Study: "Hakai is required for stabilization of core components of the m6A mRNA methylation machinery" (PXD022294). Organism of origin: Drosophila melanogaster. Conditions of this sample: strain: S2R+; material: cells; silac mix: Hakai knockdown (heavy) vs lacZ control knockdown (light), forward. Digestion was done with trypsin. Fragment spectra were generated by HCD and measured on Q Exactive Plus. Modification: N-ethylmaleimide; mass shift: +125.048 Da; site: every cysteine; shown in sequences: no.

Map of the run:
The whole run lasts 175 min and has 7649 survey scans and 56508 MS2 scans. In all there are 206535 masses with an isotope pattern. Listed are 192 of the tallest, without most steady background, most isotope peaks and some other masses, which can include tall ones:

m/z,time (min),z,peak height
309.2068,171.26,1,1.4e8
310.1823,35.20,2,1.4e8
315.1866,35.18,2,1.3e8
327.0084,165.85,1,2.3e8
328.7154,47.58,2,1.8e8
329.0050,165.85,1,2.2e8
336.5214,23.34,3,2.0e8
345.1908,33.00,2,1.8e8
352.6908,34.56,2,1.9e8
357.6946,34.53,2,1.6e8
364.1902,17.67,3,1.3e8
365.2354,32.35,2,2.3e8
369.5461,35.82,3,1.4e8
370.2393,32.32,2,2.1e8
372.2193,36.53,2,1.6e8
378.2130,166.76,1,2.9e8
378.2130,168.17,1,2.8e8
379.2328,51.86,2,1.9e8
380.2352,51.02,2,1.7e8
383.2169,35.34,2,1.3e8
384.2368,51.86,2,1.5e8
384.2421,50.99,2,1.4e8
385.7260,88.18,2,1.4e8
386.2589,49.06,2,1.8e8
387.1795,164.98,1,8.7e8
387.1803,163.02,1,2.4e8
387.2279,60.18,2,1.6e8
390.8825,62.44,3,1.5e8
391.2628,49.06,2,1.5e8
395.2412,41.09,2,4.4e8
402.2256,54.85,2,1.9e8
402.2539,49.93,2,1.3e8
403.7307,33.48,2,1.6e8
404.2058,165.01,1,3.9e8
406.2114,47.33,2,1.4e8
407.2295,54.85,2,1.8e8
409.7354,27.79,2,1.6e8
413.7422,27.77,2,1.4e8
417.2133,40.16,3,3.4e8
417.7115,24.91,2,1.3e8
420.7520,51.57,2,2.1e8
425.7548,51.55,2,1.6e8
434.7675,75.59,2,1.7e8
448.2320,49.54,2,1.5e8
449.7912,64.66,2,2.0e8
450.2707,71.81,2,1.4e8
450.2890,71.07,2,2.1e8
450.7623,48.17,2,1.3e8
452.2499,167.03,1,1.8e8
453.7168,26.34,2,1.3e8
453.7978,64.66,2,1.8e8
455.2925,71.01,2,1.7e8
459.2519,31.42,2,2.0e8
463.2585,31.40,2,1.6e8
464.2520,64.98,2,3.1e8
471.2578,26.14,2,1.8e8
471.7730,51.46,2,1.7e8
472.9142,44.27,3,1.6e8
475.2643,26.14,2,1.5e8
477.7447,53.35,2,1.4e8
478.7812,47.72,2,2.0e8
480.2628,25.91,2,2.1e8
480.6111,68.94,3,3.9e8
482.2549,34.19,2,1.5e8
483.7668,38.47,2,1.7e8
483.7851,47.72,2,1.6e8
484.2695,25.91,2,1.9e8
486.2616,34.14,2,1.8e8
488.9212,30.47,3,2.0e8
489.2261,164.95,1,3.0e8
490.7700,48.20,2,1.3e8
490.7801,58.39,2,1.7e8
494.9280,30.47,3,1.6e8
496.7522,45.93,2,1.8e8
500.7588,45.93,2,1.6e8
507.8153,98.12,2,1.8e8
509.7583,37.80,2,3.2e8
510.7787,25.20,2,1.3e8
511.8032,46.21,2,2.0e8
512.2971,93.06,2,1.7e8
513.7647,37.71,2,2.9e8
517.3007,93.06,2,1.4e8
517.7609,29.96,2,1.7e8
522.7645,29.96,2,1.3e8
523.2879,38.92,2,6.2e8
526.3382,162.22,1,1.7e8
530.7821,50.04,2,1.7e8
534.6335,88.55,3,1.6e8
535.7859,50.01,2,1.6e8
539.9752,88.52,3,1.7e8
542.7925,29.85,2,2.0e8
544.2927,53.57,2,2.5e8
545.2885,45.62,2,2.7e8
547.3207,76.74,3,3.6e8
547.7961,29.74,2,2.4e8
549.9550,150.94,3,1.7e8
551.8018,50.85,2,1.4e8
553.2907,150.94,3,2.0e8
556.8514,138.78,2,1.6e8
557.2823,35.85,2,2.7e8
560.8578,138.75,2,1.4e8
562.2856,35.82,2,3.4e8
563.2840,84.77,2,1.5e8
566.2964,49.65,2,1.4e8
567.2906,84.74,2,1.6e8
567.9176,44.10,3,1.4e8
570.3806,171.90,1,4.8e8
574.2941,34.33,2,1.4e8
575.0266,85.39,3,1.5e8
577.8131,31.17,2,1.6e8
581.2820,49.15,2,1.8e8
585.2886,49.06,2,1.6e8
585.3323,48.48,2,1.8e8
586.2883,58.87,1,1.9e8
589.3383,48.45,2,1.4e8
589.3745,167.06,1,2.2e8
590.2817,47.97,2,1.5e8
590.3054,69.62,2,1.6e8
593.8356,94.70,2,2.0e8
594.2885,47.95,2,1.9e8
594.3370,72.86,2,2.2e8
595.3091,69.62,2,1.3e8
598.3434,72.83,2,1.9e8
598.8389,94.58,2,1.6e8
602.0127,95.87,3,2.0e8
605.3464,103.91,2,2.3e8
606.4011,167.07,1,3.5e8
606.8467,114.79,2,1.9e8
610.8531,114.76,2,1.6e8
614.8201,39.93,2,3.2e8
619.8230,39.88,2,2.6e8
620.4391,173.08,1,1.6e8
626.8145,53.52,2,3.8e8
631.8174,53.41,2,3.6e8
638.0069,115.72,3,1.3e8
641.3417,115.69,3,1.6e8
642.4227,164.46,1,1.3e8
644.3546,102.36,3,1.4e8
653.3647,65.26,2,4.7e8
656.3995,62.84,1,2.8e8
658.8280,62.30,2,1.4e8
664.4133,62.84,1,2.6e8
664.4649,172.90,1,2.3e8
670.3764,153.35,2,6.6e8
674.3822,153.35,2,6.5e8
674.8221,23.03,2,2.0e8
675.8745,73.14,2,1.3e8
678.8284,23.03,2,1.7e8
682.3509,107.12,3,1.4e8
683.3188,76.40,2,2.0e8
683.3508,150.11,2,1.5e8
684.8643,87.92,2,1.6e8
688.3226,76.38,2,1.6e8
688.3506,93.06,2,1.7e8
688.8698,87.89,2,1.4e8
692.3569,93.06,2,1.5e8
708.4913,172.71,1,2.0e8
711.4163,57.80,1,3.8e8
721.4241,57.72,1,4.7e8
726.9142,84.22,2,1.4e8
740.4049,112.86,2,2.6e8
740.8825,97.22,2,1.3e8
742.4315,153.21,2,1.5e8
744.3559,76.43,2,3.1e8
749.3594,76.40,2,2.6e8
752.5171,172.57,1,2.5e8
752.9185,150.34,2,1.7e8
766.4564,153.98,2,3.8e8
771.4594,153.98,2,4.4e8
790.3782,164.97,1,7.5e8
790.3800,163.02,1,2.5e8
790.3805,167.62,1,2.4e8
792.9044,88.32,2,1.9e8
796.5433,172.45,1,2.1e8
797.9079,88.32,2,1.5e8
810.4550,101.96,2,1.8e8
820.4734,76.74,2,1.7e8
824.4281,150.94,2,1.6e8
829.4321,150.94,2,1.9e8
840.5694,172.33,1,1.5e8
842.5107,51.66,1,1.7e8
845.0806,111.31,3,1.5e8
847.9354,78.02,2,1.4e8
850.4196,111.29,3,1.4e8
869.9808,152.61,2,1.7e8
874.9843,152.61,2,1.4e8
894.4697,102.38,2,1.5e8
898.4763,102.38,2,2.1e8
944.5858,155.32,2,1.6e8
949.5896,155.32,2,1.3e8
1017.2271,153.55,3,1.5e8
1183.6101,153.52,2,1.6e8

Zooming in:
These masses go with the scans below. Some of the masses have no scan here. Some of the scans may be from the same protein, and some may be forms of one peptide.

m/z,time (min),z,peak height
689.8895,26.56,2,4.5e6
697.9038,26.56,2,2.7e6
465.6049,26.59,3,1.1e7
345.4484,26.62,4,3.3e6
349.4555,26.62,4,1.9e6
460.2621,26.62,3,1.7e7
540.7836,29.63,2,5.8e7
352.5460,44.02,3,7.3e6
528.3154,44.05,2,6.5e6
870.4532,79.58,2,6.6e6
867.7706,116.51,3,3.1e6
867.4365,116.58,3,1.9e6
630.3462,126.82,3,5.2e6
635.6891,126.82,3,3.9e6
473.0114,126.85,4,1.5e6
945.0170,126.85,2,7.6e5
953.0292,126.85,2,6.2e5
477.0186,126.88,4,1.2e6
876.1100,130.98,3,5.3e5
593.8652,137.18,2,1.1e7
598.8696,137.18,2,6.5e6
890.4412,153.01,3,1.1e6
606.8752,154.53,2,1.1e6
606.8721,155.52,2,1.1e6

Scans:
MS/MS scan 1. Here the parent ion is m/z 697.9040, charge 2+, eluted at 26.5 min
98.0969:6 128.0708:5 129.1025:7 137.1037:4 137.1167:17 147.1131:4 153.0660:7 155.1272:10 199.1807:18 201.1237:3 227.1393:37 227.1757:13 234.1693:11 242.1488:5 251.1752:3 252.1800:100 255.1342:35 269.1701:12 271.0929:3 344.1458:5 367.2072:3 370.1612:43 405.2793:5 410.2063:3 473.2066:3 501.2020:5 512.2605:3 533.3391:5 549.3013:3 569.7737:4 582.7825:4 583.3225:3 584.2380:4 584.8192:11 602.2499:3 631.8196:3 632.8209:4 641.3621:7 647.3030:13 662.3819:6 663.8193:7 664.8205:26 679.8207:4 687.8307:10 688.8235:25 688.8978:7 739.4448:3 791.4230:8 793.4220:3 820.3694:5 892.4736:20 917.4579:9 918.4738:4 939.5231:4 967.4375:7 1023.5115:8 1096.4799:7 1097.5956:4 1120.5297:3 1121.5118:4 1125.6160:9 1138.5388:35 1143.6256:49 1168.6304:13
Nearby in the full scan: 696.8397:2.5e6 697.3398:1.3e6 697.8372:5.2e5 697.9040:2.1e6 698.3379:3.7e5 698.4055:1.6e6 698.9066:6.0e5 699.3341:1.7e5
Candidate sequences:
#1 ILAGTAEHVK[Label:13C(6)15N(2)]DPK[Label:13C(6)15N(2)], probability 99%
From: 5' nucleotidase B, isoform E (Nt5b, Q9VWV4)
Assigned peaks: 155.1272 (y1) | 252.1800 (y2) | 367.2072 (y3) | 739.4448 (y6) | 939.5231 (y8) | 1097.5956 (y10) | 549.3013 (y10²⁺) | 1168.6304 (y11) | 584.8192 (y11²⁺) | 641.3621 (y12²⁺) | 227.1757 (b2) | 793.4220 (b8) | 1143.6256 (b11) | 137.1167 (y1-H2O) | 234.1693 (y2-H2O) | 1125.6160 (b11-H2O) | 199.1807 (a2) | 688.8978 (parent-H2O²⁺) | 242.1488 (internal LAG)

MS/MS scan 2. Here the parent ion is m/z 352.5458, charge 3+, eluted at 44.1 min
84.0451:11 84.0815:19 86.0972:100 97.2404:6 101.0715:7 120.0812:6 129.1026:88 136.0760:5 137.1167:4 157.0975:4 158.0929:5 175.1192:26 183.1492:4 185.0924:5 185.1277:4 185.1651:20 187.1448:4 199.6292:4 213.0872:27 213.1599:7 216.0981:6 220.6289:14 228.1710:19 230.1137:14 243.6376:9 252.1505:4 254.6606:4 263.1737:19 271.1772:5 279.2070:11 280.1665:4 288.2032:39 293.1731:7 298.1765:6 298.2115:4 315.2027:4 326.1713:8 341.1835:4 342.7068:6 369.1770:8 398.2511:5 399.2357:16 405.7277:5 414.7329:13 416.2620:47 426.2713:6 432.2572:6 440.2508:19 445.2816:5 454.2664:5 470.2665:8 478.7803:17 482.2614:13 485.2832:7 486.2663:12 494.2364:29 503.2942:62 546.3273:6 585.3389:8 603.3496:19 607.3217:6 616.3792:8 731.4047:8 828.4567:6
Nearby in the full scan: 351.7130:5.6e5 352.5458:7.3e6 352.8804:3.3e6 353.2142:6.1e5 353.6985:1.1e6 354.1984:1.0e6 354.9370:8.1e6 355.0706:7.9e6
Candidate sequences:
#1 VKPDISQLR, probability 99%
From: 5' nucleotidase B, isoform E (Nt5b, Q9VWV4)
Assigned peaks: 175.1192 (y1) | 288.2032 (y2) | 416.2620 (y3) | 503.2942 (y4) | 252.1505 (y4²⁺) | 616.3792 (y5) | 731.4047 (y6) | 828.4567 (y7) | 414.7329 (y7²⁺) | 478.7803 (y8²⁺) | 228.1710 (b2) | 440.2508 (b4) | 220.6289 (b4²⁺) | 158.0929 (y1-NH3) | 271.1772 (y2-NH3) | 398.2511 (y3-H2O) | 399.2357 (y3-NH3) | 485.2832 (y4-H2O) | 486.2663 (y4-NH3) | 243.6376 (y4-NH3²⁺) | 405.7277 (y7-H2O²⁺) | 470.2665 (y8-NH3²⁺) | 432.2572 (b8-H2O²⁺) | 185.0924 (internal PD-CO) | 213.0872 (internal PD) | 216.0981 (internal SQ) | 326.1713 (internal PDI) | 341.1835 (internal KPD) | 454.2664 (internal KPDI) | 84.0451 (imm(Q-NH3)) | 84.0815 (imm(K-NH3)) | 86.0972 (imm(L/I)) | 101.0715 (imm(Q))

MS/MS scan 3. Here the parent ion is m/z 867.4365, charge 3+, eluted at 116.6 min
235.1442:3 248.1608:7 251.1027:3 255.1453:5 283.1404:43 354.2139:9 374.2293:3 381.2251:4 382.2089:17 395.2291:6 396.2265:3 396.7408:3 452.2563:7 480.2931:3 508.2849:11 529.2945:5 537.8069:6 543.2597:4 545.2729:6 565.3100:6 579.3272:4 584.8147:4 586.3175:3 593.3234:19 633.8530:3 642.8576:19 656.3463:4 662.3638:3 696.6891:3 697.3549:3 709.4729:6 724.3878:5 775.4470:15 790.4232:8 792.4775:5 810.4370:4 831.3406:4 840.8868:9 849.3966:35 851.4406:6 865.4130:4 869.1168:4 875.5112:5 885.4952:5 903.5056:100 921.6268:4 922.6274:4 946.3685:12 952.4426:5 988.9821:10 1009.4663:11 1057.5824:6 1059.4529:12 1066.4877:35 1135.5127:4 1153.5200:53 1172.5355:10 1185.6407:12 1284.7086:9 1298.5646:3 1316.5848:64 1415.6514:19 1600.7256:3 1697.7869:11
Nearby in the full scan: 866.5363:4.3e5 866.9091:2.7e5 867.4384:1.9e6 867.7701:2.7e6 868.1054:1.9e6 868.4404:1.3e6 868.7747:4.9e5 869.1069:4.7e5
Candidate sequences:
#1 IGTHVGPLQPGQVYSGGSCELFTK, probability 99%
From: 5' nucleotidase B, isoform E (Nt5b, Q9VWV4)
Assigned peaks: 248.1608 (y2) | 395.2291 (y3) | 865.4130 (y6) | 952.4426 (y7) | 1009.4663 (y8) | 1066.4877 (y9) | 1153.5200 (y10) | 1316.5848 (y11) | 1415.6514 (y12) | 1600.7256 (y14) | 1697.7869 (y15) | 849.3966 (y15²⁺) | 508.2849 (b5) | 565.3100 (b6) | 662.3638 (b7) | 775.4470 (b8) | 903.5056 (b9) | 452.2563 (b9²⁺) | 1057.5824 (b11) | 529.2945 (b11²⁺) | 1185.6407 (b12) | 593.3234 (b12²⁺) | 1284.7086 (b13) | 642.8576 (b13²⁺) | 724.3878 (b14²⁺) | 1135.5127 (y10-H2O) | 1298.5646 (y11-H2O) | 840.8868 (y15-NH3²⁺) | 885.4952 (b9-H2O) | 584.8147 (b12-NH3²⁺) | 633.8530 (b13-H2O²⁺) | 480.2931 (a5) | 875.5112 (a9) | 251.1027 (internal YS) | 283.1404 (internal QPG) | 382.2089 (internal PGQV) | 396.2265 (internal GPLQ) | 545.2729 (internal PGQVY)

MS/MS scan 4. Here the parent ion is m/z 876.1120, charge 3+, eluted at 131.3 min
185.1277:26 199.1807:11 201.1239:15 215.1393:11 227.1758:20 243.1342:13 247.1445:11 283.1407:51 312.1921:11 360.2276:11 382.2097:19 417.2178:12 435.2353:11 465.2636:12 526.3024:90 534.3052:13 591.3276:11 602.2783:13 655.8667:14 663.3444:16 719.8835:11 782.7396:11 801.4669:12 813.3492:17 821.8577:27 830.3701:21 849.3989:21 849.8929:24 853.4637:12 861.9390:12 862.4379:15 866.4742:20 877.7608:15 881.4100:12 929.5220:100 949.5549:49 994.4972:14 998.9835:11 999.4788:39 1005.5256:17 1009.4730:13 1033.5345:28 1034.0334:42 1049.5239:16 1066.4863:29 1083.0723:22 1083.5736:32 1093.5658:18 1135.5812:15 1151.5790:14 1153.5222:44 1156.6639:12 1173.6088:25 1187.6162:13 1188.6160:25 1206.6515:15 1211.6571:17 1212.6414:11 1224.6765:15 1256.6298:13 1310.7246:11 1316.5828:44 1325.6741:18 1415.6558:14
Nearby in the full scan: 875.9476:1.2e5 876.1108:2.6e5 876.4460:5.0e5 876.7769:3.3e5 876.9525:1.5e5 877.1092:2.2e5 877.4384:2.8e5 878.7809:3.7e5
Candidate sequences: no peptide assigned

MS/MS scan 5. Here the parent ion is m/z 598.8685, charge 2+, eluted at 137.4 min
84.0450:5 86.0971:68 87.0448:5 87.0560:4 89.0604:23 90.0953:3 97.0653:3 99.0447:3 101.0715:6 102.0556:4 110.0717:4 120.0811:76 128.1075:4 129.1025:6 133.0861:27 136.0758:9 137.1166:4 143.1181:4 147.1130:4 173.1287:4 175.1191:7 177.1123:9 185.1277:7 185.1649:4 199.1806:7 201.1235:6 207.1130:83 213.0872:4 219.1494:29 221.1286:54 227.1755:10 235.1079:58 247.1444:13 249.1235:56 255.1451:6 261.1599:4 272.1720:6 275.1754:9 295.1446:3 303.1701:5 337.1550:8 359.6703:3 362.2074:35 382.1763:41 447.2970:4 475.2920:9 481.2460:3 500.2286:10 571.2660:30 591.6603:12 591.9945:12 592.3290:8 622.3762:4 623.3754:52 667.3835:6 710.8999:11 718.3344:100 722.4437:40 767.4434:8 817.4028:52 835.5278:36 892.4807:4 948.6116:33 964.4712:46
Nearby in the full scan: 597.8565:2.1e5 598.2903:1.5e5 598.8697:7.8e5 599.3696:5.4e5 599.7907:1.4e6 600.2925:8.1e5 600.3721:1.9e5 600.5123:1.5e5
Candidate sequences:
#1 TFLIVPELVR[Label:13C(6)15N(4)], probability 99%
From: 5' nucleotidase B, isoform E (Nt5b, Q9VWV4)
Assigned peaks: 185.1277 (y1) | 623.3754 (y5) | 722.4437 (y6) | 835.5278 (y7) | 948.6116 (y8) | 249.1235 (b2) | 362.2074 (b3) | 475.2920 (b4) | 221.1286 (a2) | 447.2970 (a4) | 84.0450 (imm(E-H2O)) | 86.0971 (imm(L/I)) | 102.0556 (imm(E)) | 120.0811 (imm(F))

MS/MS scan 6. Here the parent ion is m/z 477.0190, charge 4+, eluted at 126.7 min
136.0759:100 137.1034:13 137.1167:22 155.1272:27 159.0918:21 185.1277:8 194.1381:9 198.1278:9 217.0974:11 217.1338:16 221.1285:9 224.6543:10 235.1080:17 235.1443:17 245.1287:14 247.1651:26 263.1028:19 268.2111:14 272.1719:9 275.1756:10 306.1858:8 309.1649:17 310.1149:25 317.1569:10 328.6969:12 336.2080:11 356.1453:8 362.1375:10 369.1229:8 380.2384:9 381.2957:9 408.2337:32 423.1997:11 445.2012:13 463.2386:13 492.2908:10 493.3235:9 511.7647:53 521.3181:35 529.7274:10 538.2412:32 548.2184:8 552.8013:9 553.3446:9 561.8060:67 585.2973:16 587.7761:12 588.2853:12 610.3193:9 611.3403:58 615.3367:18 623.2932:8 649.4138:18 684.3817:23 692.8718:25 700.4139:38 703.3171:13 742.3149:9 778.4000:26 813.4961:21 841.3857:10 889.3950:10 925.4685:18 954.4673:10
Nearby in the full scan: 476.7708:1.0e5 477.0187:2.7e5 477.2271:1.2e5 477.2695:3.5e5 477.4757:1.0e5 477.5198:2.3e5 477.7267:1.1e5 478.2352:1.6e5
Candidate sequences:
#1 GK[Label:13C(6)15N(2)]DVLYVGDHIFGDILK[Label:13C(6)15N(2)], probability 99%
From: 5' nucleotidase B, isoform E (Nt5b, Q9VWV4)
Assigned peaks: 155.1272 (y1) | 268.2111 (y2) | 381.2957 (y3) | 553.3446 (y5) | 700.4139 (y6) | 813.4961 (y7) | 561.8060 (y10²⁺) | 611.3403 (y11²⁺) | 692.8718 (y12²⁺) | 194.1381 (b2) | 309.1649 (b3) | 408.2337 (b4) | 521.3181 (b5) | 684.3817 (b6) | 137.1167 (y1-H2O) | 552.8013 (y10-H2O²⁺) | 380.2384 (a4) | 493.3235 (a5) | 310.1149 (internal GDH) | 423.1997 (internal GDHI) | 136.0759 (imm(Y))

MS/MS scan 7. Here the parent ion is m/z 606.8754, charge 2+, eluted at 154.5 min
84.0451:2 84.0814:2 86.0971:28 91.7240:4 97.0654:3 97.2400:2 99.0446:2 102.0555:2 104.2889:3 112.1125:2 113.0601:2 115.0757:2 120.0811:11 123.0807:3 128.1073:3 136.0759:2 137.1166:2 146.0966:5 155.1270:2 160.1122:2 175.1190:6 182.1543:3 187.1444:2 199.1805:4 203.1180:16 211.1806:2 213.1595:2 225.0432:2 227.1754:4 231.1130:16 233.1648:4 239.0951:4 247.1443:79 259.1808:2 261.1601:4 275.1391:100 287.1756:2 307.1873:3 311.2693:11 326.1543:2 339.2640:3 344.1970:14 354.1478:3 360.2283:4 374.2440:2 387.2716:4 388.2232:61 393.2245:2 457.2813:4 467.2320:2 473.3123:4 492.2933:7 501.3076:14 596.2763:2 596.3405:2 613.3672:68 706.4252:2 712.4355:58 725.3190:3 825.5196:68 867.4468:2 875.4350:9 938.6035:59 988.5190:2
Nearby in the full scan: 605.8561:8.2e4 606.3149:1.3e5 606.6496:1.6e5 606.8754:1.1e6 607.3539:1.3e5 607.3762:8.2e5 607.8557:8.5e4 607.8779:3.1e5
Candidate sequences:
#1 [Delta:H(2)C(2)]-TFLIVPELVR, probability 80%
#2 other, probability 20%
From: 5' nucleotidase B, isoform E (Nt5b, Q9VWV4), if the peptide is right
Assigned peaks: 175.1190 (y1) | 387.2716 (y3) | 613.3672 (y5) | 307.1873 (y5²⁺) | 712.4355 (y6) | 825.5196 (y7) | 938.6035 (y8) | 275.1391 (b2) | 388.2232 (b3) | 501.3076 (b4) | 596.3405 (y5-NH3) | 247.1443 (a2) | 360.2283 (a3) | 473.3123 (a4) | 199.1805 (internal LI-CO) | 213.1595 (internal IV) | 227.1754 (internal LI) | 233.1648 (internal FL-CO) | 261.1601 (internal FL) | 374.2440 (internal FLI) | 84.0451 (imm(E-H2O)) | 86.0971 (imm(L/I)) | 102.0555 (imm(E)) | 120.0811 (imm(F))

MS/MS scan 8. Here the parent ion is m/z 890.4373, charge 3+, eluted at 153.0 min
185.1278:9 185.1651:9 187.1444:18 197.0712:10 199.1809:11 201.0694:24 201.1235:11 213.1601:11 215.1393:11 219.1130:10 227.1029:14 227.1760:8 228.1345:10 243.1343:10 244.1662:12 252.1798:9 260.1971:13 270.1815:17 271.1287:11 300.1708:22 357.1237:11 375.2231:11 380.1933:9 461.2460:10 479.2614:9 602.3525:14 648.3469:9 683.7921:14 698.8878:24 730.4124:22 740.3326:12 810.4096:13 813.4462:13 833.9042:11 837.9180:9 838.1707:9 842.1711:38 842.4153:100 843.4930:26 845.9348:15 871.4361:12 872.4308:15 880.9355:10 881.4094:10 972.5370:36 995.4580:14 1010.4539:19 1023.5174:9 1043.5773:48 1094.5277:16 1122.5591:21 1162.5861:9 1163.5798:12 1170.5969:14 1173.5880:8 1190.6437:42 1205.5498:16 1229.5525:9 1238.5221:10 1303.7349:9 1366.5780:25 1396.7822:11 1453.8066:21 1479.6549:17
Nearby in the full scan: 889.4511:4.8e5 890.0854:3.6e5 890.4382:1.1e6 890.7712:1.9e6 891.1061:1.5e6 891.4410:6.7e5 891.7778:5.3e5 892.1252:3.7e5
Candidate sequences:
#1 ELHVWTDECQLFAELQNLDIK, probability 99%
From: 5' nucleotidase B, isoform E (Nt5b, Q9VWV4)
Assigned peaks: 260.1971 (y2) | 375.2231 (y3) | 602.3525 (y5) | 730.4124 (y6) | 843.4930 (y7) | 972.5370 (y8) | 1043.5773 (y9) | 1190.6437 (y10) | 1303.7349 (y11) | 243.1343 (b2) | 380.1933 (b3) | 479.2614 (b4) | 881.4094 (b7) | 1010.4539 (b8) | 1238.5221 (b9) | 1366.5780 (b10) | 683.7921 (b10²⁺) | 1479.6549 (b11) | 740.3326 (b11²⁺) | 1205.5498 (b19²⁺) | 461.2460 (b4-H2O) | 215.1393 (a2)

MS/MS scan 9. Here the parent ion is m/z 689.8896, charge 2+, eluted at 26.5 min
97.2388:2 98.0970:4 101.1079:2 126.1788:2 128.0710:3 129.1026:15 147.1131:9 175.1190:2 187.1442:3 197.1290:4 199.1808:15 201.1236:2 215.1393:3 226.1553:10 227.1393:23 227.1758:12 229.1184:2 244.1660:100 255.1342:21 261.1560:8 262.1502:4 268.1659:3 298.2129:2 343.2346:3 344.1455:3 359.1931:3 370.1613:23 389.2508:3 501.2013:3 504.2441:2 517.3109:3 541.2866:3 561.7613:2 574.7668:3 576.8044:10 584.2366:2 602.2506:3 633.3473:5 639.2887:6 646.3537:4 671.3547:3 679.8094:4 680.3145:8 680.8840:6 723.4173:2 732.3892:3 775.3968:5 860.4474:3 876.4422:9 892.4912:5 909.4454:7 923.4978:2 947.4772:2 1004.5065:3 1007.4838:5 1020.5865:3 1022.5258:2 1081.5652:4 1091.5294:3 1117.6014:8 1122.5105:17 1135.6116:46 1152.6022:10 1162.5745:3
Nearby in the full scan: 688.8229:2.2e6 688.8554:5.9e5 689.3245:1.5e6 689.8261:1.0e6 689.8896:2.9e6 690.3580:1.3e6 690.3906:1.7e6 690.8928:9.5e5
Against scan 1, the neutral mass is about 16.03 Da lighter. The peaks in common include scan 1's b2. Moved by the same mass, divided by the ion's charge: scan 1's y6 to 723.4173, y8 to 923.4978, y10 to 1081.5652, y10²⁺ to 541.2866, y11 to 1152.6022.
Candidate sequences:
#1 ILAGTAEHVKDPK, probability 99%
From: 5' nucleotidase B, isoform E (Nt5b, Q9VWV4)
Assigned peaks: 147.1131 (y1) | 244.1660 (y2) | 359.1931 (y3) | 723.4173 (y6) | 923.4978 (y8) | 1081.5652 (y10) | 541.2866 (y10²⁺) | 1152.6022 (y11) | 576.8044 (y11²⁺) | 633.3473 (y12²⁺) | 227.1758 (b2) | 298.2129 (b3) | 892.4912 (b9) | 1020.5865 (b10) | 1135.6116 (b11) | 129.1026 (y1-H2O) | 226.1553 (y2-H2O) | 227.1393 (y2-NH3) | 1117.6014 (b11-H2O) | 199.1808 (a2) | 680.8840 (parent-H2O²⁺) | 101.1079 (imm(K))

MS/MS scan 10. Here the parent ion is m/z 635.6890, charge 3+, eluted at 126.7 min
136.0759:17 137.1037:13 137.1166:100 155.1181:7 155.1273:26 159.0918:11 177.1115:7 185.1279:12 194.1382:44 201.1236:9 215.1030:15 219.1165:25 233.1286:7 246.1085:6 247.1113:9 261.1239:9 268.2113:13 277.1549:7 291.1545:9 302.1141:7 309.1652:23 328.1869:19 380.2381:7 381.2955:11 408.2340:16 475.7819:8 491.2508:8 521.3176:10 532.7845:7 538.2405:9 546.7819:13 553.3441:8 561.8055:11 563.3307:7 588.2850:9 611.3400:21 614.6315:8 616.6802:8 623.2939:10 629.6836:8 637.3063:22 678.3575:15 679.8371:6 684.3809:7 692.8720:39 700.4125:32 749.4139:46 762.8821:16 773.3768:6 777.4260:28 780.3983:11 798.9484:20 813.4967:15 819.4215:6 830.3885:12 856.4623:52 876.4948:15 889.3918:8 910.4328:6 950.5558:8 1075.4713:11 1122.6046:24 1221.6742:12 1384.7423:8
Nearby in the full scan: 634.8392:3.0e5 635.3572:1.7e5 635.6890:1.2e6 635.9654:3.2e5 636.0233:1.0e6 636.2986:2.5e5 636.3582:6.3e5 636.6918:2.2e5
The same neutral mass as scan 6, in a different charge state and at about the same time. The peaks in common include scan 6's y2, y3, y5, y6, y7, y10²⁺, y11²⁺ and y12²⁺.
Candidate sequences:
#1 GK[Label:13C(6)15N(2)]DVLYVGDHIFGDILK[Label:13C(6)15N(2)], probability 99%
From: 5' nucleotidase B, isoform E (Nt5b, Q9VWV4)
Assigned peaks: 155.1273 (y1) | 268.2113 (y2) | 381.2955 (y3) | 553.3441 (y5) | 700.4125 (y6) | 813.4967 (y7) | 950.5558 (y8) | 475.7819 (y8²⁺) | 1122.6046 (y10) | 561.8055 (y10²⁺) | 1221.6742 (y11) | 611.3400 (y11²⁺) | 1384.7423 (y12) | 692.8720 (y12²⁺) | 749.4139 (y13²⁺) | 798.9484 (y14²⁺) | 856.4623 (y15²⁺) | 616.6802 (y16³⁺) | 194.1382 (b2) | 309.1652 (b3) | 408.2340 (b4) | 521.3176 (b5) | 684.3809 (b6) | 546.7819 (b10²⁺) | 762.8821 (b14²⁺) | 819.4215 (b15²⁺) | 137.1166 (y1-H2O) | 177.1115 (b2-NH3) | 291.1545 (b3-H2O) | 380.2381 (a4) | 629.6836 (parent-H2O³⁺) | 215.1030 (internal DV) | 277.1549 (internal LY) | 328.1869 (internal DVL) | 491.2508 (internal DVLY) | 136.0759 (imm(Y))

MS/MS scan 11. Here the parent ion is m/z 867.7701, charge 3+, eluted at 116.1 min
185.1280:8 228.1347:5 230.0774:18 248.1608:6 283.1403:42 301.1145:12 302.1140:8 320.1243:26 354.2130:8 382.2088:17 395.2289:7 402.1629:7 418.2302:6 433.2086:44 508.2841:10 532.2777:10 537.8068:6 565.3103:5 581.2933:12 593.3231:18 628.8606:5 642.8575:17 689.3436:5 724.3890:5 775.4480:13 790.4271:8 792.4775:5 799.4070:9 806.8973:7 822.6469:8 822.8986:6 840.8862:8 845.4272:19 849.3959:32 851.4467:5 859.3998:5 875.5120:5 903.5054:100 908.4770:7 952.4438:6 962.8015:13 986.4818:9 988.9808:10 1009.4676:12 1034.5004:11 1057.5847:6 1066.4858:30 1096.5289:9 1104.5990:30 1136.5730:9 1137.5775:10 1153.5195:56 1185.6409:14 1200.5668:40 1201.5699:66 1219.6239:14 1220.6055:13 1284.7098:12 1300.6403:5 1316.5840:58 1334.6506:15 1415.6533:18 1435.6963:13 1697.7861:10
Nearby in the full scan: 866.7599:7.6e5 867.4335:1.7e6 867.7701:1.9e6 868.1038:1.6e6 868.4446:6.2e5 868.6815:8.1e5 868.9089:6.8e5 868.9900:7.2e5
Candidate sequences:
#1 IGTHVGPLQPGQVYSGGSCELFTK via the M+1 peak, probability 99%
From: 5' nucleotidase B, isoform E (Nt5b, Q9VWV4)
Assigned peaks: 248.1608 (y2) | 395.2289 (y3) | 433.2086 (y6²⁺) | 952.4438 (y7) | 1009.4676 (y8) | 1066.4858 (y9) | 1153.5195 (y10) | 1316.5840 (y11) | 1415.6533 (y12) | 1697.7861 (y15) | 849.3959 (y15²⁺) | 508.2841 (b5) | 565.3103 (b6) | 775.4480 (b8) | 903.5054 (b9) | 1057.5847 (b11) | 1185.6409 (b12) | 593.3231 (b12²⁺) | 1284.7098 (b13) | 642.8575 (b13²⁺) | 724.3890 (b14²⁺) | 840.8862 (y15-NH3²⁺) | 875.5120 (a9) | 1300.6403 (parent²⁺) | 228.1347 (internal QV) | 283.1403 (internal QPG) | 382.2088 (internal PGQV)

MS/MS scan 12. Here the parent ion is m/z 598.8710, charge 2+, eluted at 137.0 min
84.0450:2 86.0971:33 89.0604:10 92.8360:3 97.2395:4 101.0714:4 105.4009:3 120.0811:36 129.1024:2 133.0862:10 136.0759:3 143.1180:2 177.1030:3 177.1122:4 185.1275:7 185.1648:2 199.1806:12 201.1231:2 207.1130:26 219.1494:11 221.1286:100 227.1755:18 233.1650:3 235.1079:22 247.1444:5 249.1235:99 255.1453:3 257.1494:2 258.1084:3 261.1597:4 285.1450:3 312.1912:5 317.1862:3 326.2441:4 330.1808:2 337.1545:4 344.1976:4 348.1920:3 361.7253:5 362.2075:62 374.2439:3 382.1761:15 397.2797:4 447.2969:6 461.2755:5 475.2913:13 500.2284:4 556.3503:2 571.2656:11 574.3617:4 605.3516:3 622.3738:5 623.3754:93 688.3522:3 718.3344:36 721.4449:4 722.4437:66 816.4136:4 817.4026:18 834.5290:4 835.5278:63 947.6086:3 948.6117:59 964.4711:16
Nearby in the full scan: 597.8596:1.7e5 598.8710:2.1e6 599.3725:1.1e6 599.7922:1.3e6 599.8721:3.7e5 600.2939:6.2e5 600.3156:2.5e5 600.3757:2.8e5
The same precursor as scan 5 and at about the same time. The peaks in common include scan 5's b2, b3, b4, y1, y5, y6, y7 and y8.
Candidate sequences:
#1 TFLIVPELVR[Label:13C(6)15N(4)], probability 99%
From: 5' nucleotidase B, isoform E (Nt5b, Q9VWV4)
Assigned peaks: 185.1275 (y1) | 397.2797 (y3) | 623.3754 (y5) | 312.1912 (y5²⁺) | 722.4437 (y6) | 361.7253 (y6²⁺) | 835.5278 (y7) | 948.6117 (y8) | 249.1235 (b2) | 362.2075 (b3) | 475.2913 (b4) | 574.3617 (b5) | 344.1976 (b3-H2O) | 556.3503 (b5-H2O) | 221.1286 (a2) | 447.2969 (a4) | 199.1806 (internal LI-CO) | 227.1755 (internal LI) | 233.1650 (internal FL-CO) | 261.1597 (internal FL) | 326.2441 (internal LIV) | 374.2439 (internal FLI) | 84.0450 (imm(E-H2O)) | 86.0971 (imm(L/I)) | 120.0811 (imm(F))

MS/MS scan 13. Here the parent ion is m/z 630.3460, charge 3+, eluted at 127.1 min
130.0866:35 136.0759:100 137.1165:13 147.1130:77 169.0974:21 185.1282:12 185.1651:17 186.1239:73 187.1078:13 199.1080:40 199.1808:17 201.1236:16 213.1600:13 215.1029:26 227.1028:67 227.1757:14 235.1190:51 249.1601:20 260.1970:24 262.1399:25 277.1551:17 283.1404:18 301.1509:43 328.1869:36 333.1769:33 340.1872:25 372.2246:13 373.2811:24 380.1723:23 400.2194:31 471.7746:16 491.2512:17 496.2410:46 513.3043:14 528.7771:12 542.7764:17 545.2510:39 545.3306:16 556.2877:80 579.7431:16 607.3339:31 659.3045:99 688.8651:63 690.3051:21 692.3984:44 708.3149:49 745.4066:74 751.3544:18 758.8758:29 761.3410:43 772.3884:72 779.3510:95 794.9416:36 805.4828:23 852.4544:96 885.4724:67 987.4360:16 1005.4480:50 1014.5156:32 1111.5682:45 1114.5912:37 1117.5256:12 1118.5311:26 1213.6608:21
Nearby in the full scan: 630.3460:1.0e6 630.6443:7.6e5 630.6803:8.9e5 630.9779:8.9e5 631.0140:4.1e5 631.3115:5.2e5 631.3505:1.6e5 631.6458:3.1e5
Candidate sequences:
#1 GKDVLYVGDHIFGDILK, probability 99%
From: 5' nucleotidase B, isoform E (Nt5b, Q9VWV4)
Assigned peaks: 147.1130 (y1) | 260.1970 (y2) | 373.2811 (y3) | 545.3306 (y5) | 692.3984 (y6) | 805.4828 (y7) | 471.7746 (y8²⁺) | 1114.5912 (y10) | 1213.6608 (y11) | 607.3339 (y11²⁺) | 688.8651 (y12²⁺) | 745.4066 (y13²⁺) | 794.9416 (y14²⁺) | 852.4544 (y15²⁺) | 186.1239 (b2) | 301.1509 (b3) | 400.2194 (b4) | 513.3043 (b5) | 542.7764 (b10²⁺) | 758.8758 (b14²⁺) | 130.0866 (y1-NH3) | 169.0974 (b2-NH3) | 283.1404 (b3-H2O) | 372.2246 (a4) | 185.1651 (internal VL-CO) | 187.1078 (internal DV-CO) | 199.1808 (internal IL-CO) | 213.1600 (internal VL) | 215.1029 (internal DV) | 227.1757 (internal IL) | 249.1601 (internal LY-CO) | 277.1551 (internal LY) | 328.1869 (internal DVL) | 491.2512 (internal DVLY) | 136.0759 (imm(Y))

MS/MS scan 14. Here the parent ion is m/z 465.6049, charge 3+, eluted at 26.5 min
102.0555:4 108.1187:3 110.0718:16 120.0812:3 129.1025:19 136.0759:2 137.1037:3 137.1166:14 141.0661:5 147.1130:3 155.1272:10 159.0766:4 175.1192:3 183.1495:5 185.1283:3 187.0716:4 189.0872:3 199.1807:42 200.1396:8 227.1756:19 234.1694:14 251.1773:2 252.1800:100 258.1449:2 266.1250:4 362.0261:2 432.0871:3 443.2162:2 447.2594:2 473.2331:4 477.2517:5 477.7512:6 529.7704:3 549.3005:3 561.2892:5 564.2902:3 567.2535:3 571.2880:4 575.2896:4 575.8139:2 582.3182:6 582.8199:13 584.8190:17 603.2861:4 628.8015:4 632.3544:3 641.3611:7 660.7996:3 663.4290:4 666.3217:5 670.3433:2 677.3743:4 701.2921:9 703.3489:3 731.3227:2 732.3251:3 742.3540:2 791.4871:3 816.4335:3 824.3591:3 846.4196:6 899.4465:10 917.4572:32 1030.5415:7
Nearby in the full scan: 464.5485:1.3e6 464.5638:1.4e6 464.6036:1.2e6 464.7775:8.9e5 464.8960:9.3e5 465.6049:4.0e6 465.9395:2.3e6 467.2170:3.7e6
The same neutral mass as scan 1, at another charge and at about the same time. The peaks in common include scan 1's b2, y1, y2, y10²⁺, y11²⁺ and y12²⁺.
Candidate sequences:
#1 ILAGTAEHVK[Label:13C(6)15N(2)]DPK[Label:13C(6)15N(2)], probability 65%
#2 other, probability 35%
From: 5' nucleotidase B, isoform E (Nt5b, Q9VWV4), if the peptide is right
Assigned peaks: 155.1272 (y1) | 252.1800 (y2) | 549.3005 (y10²⁺) | 584.8190 (y11²⁺) | 641.3611 (y12²⁺) | 227.1756 (b2) | 137.1166 (y1-H2O) | 234.1694 (y2-H2O) | 575.8139 (y11-H2O²⁺) | 632.3544 (y12-H2O²⁺) | 199.1807 (a2) | 141.0661 (internal GT-H2O) | 159.0766 (internal GT) | 185.1283 (internal LA) | 102.0555 (imm(E)) | 110.0718 (imm(H))

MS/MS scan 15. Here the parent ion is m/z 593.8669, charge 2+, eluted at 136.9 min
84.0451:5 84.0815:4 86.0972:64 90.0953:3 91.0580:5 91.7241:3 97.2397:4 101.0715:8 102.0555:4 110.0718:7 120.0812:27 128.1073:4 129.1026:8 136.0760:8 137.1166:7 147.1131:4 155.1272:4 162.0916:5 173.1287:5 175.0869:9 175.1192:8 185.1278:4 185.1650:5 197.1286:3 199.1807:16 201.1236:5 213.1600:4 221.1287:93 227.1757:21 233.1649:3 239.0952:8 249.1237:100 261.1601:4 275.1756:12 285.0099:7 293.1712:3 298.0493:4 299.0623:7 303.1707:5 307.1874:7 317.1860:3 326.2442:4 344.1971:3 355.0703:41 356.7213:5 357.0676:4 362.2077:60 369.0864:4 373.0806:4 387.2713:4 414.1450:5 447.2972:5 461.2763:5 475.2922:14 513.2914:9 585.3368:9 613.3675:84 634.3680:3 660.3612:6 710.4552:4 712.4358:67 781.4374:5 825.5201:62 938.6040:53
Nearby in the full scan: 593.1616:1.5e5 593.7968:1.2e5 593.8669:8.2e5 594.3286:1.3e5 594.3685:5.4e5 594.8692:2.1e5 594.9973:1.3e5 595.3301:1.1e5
Compared with scan 5, this peptide measures about 10.00 Da lighter. Recurring here: that scan's b2, b3 and b4. Moved by the same mass: that scan's y1 to 175.1192, y5 to 613.3675, y6 to 712.4358, y7 to 825.5201, y8 to 938.6040.
Candidate sequences:
#1 TFLIVPELVR, probability 99%
From: 5' nucleotidase B, isoform E (Nt5b, Q9VWV4)
Assigned peaks: 175.1192 (y1) | 387.2713 (y3) | 613.3675 (y5) | 307.1874 (y5²⁺) | 712.4358 (y6) | 356.7213 (y6²⁺) | 825.5201 (y7) | 938.6040 (y8) | 249.1237 (b2) | 362.2077 (b3) | 475.2922 (b4) | 344.1971 (b3-H2O) | 221.1287 (a2) | 447.2972 (a4) | 185.1650 (internal IV-CO) | 197.1286 (internal VP) | 199.1807 (internal LI-CO) | 213.1600 (internal IV) | 227.1757 (internal LI) | 233.1649 (internal FL-CO) | 261.1601 (internal FL) | 326.2442 (internal LIV) | 84.0451 (imm(E-H2O)) | 86.0972 (imm(L/I)) | 102.0555 (imm(E)) | 120.0812 (imm(F))

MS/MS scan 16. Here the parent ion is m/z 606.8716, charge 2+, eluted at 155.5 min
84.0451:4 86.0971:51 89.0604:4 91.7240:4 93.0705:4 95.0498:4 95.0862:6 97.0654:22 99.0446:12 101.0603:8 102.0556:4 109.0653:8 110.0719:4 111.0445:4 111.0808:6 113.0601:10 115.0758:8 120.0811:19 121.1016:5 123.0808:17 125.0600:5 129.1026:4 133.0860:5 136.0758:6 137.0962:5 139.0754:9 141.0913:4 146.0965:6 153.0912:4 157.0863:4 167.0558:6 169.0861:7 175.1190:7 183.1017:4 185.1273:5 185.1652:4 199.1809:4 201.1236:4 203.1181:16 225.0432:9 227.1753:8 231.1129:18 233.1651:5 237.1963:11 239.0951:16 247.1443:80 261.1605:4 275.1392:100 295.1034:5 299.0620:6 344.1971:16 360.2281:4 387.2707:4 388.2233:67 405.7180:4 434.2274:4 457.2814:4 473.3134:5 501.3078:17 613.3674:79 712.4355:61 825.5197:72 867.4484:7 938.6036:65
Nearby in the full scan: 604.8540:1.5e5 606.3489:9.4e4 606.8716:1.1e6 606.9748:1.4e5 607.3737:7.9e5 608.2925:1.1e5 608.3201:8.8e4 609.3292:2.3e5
Relative to scan 15, this peptide measures about 26.01 Da heavier. Shared peaks include that scan's y1, y3, y5, y6, y7 and y8. Moved by the same mass: scan 15's b2 to 275.1392, b3 to 388.2233, b4 to 501.3078.
Candidate sequences:
#1 [Delta:H(2)C(2)]-TFLIVPELVR, probability 70%
#2 other, probability 30%
From: 5' nucleotidase B, isoform E (Nt5b, Q9VWV4), if the peptide is right
Assigned peaks: 175.1190 (y1) | 387.2707 (y3) | 613.3674 (y5) | 712.4355 (y6) | 825.5197 (y7) | 938.6036 (y8) | 275.1392 (b2) | 388.2233 (b3) | 501.3078 (b4) | 247.1443 (a2) | 360.2281 (a3) | 473.3134 (a4) | 199.1809 (internal LI-CO) | 227.1753 (internal LI) | 233.1651 (internal FL-CO) | 261.1605 (internal FL) | 84.0451 (imm(E-H2O)) | 86.0971 (imm(L/I)) | 102.0556 (imm(E)) | 120.0811 (imm(F))

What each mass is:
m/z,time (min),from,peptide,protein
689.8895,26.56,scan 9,ILAGTAEHVKDPK,Nt5b
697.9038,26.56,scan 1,ILAGTAEHVK[Label:13C(6)15N(2)]DPK[Label:13C(6)15N(2)],Nt5b
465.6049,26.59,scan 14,ILAGTAEHVK[Label:13C(6)15N(2)]DPK[Label:13C(6)15N(2)] (uncertain),"Nt5b, if the peptide is right"
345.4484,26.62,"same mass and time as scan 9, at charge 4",ILAGTAEHVKDPK,Nt5b
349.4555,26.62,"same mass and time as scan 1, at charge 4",ILAGTAEHVK[Label:13C(6)15N(2)]DPK[Label:13C(6)15N(2)],Nt5b
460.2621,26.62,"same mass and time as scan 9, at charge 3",ILAGTAEHVKDPK,Nt5b
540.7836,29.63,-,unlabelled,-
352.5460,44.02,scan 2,VKPDISQLR,Nt5b
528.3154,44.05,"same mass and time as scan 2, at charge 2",VKPDISQLR,Nt5b
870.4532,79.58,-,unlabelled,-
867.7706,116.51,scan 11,IGTHVGPLQPGQVYSGGSCELFTK via the M+1 peak,Nt5b
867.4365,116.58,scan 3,IGTHVGPLQPGQVYSGGSCELFTK,Nt5b
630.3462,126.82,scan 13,GKDVLYVGDHIFGDILK,Nt5b
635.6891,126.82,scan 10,GK[Label:13C(6)15N(2)]DVLYVGDHIFGDILK[Label:13C(6)15N(2)],Nt5b
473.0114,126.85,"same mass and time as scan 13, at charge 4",GKDVLYVGDHIFGDILK,Nt5b
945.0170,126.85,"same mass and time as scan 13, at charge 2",GKDVLYVGDHIFGDILK,Nt5b
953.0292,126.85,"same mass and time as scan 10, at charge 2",GK[Label:13C(6)15N(2)]DVLYVGDHIFGDILK[Label:13C(6)15N(2)],Nt5b
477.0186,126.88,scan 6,GK[Label:13C(6)15N(2)]DVLYVGDHIFGDILK[Label:13C(6)15N(2)],Nt5b
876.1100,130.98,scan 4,unlabelled,-
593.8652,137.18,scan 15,TFLIVPELVR,Nt5b
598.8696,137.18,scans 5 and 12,TFLIVPELVR[Label:13C(6)15N(4)],Nt5b
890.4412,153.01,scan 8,ELHVWTDECQLFAELQNLDIK,Nt5b
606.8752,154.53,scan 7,[Delta:H(2)C(2)]-TFLIVPELVR (uncertain),"Nt5b, if the peptide is right"
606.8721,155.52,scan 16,[Delta:H(2)C(2)]-TFLIVPELVR (uncertain),"Nt5b, if the peptide is right"

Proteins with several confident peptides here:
- Scans 1, 2, 3, 5, 6, 8, 9, 10, 11, 12, 13 and 15: 6 peptides of 5' nucleotidase B, isoform E (Nt5b, Q9VWV4). These scans cover residues 357-380, 386-402, 411-441, 455-463 and 568-580 of its 630 residues. Scans 7, 14 and 16 may belong here too.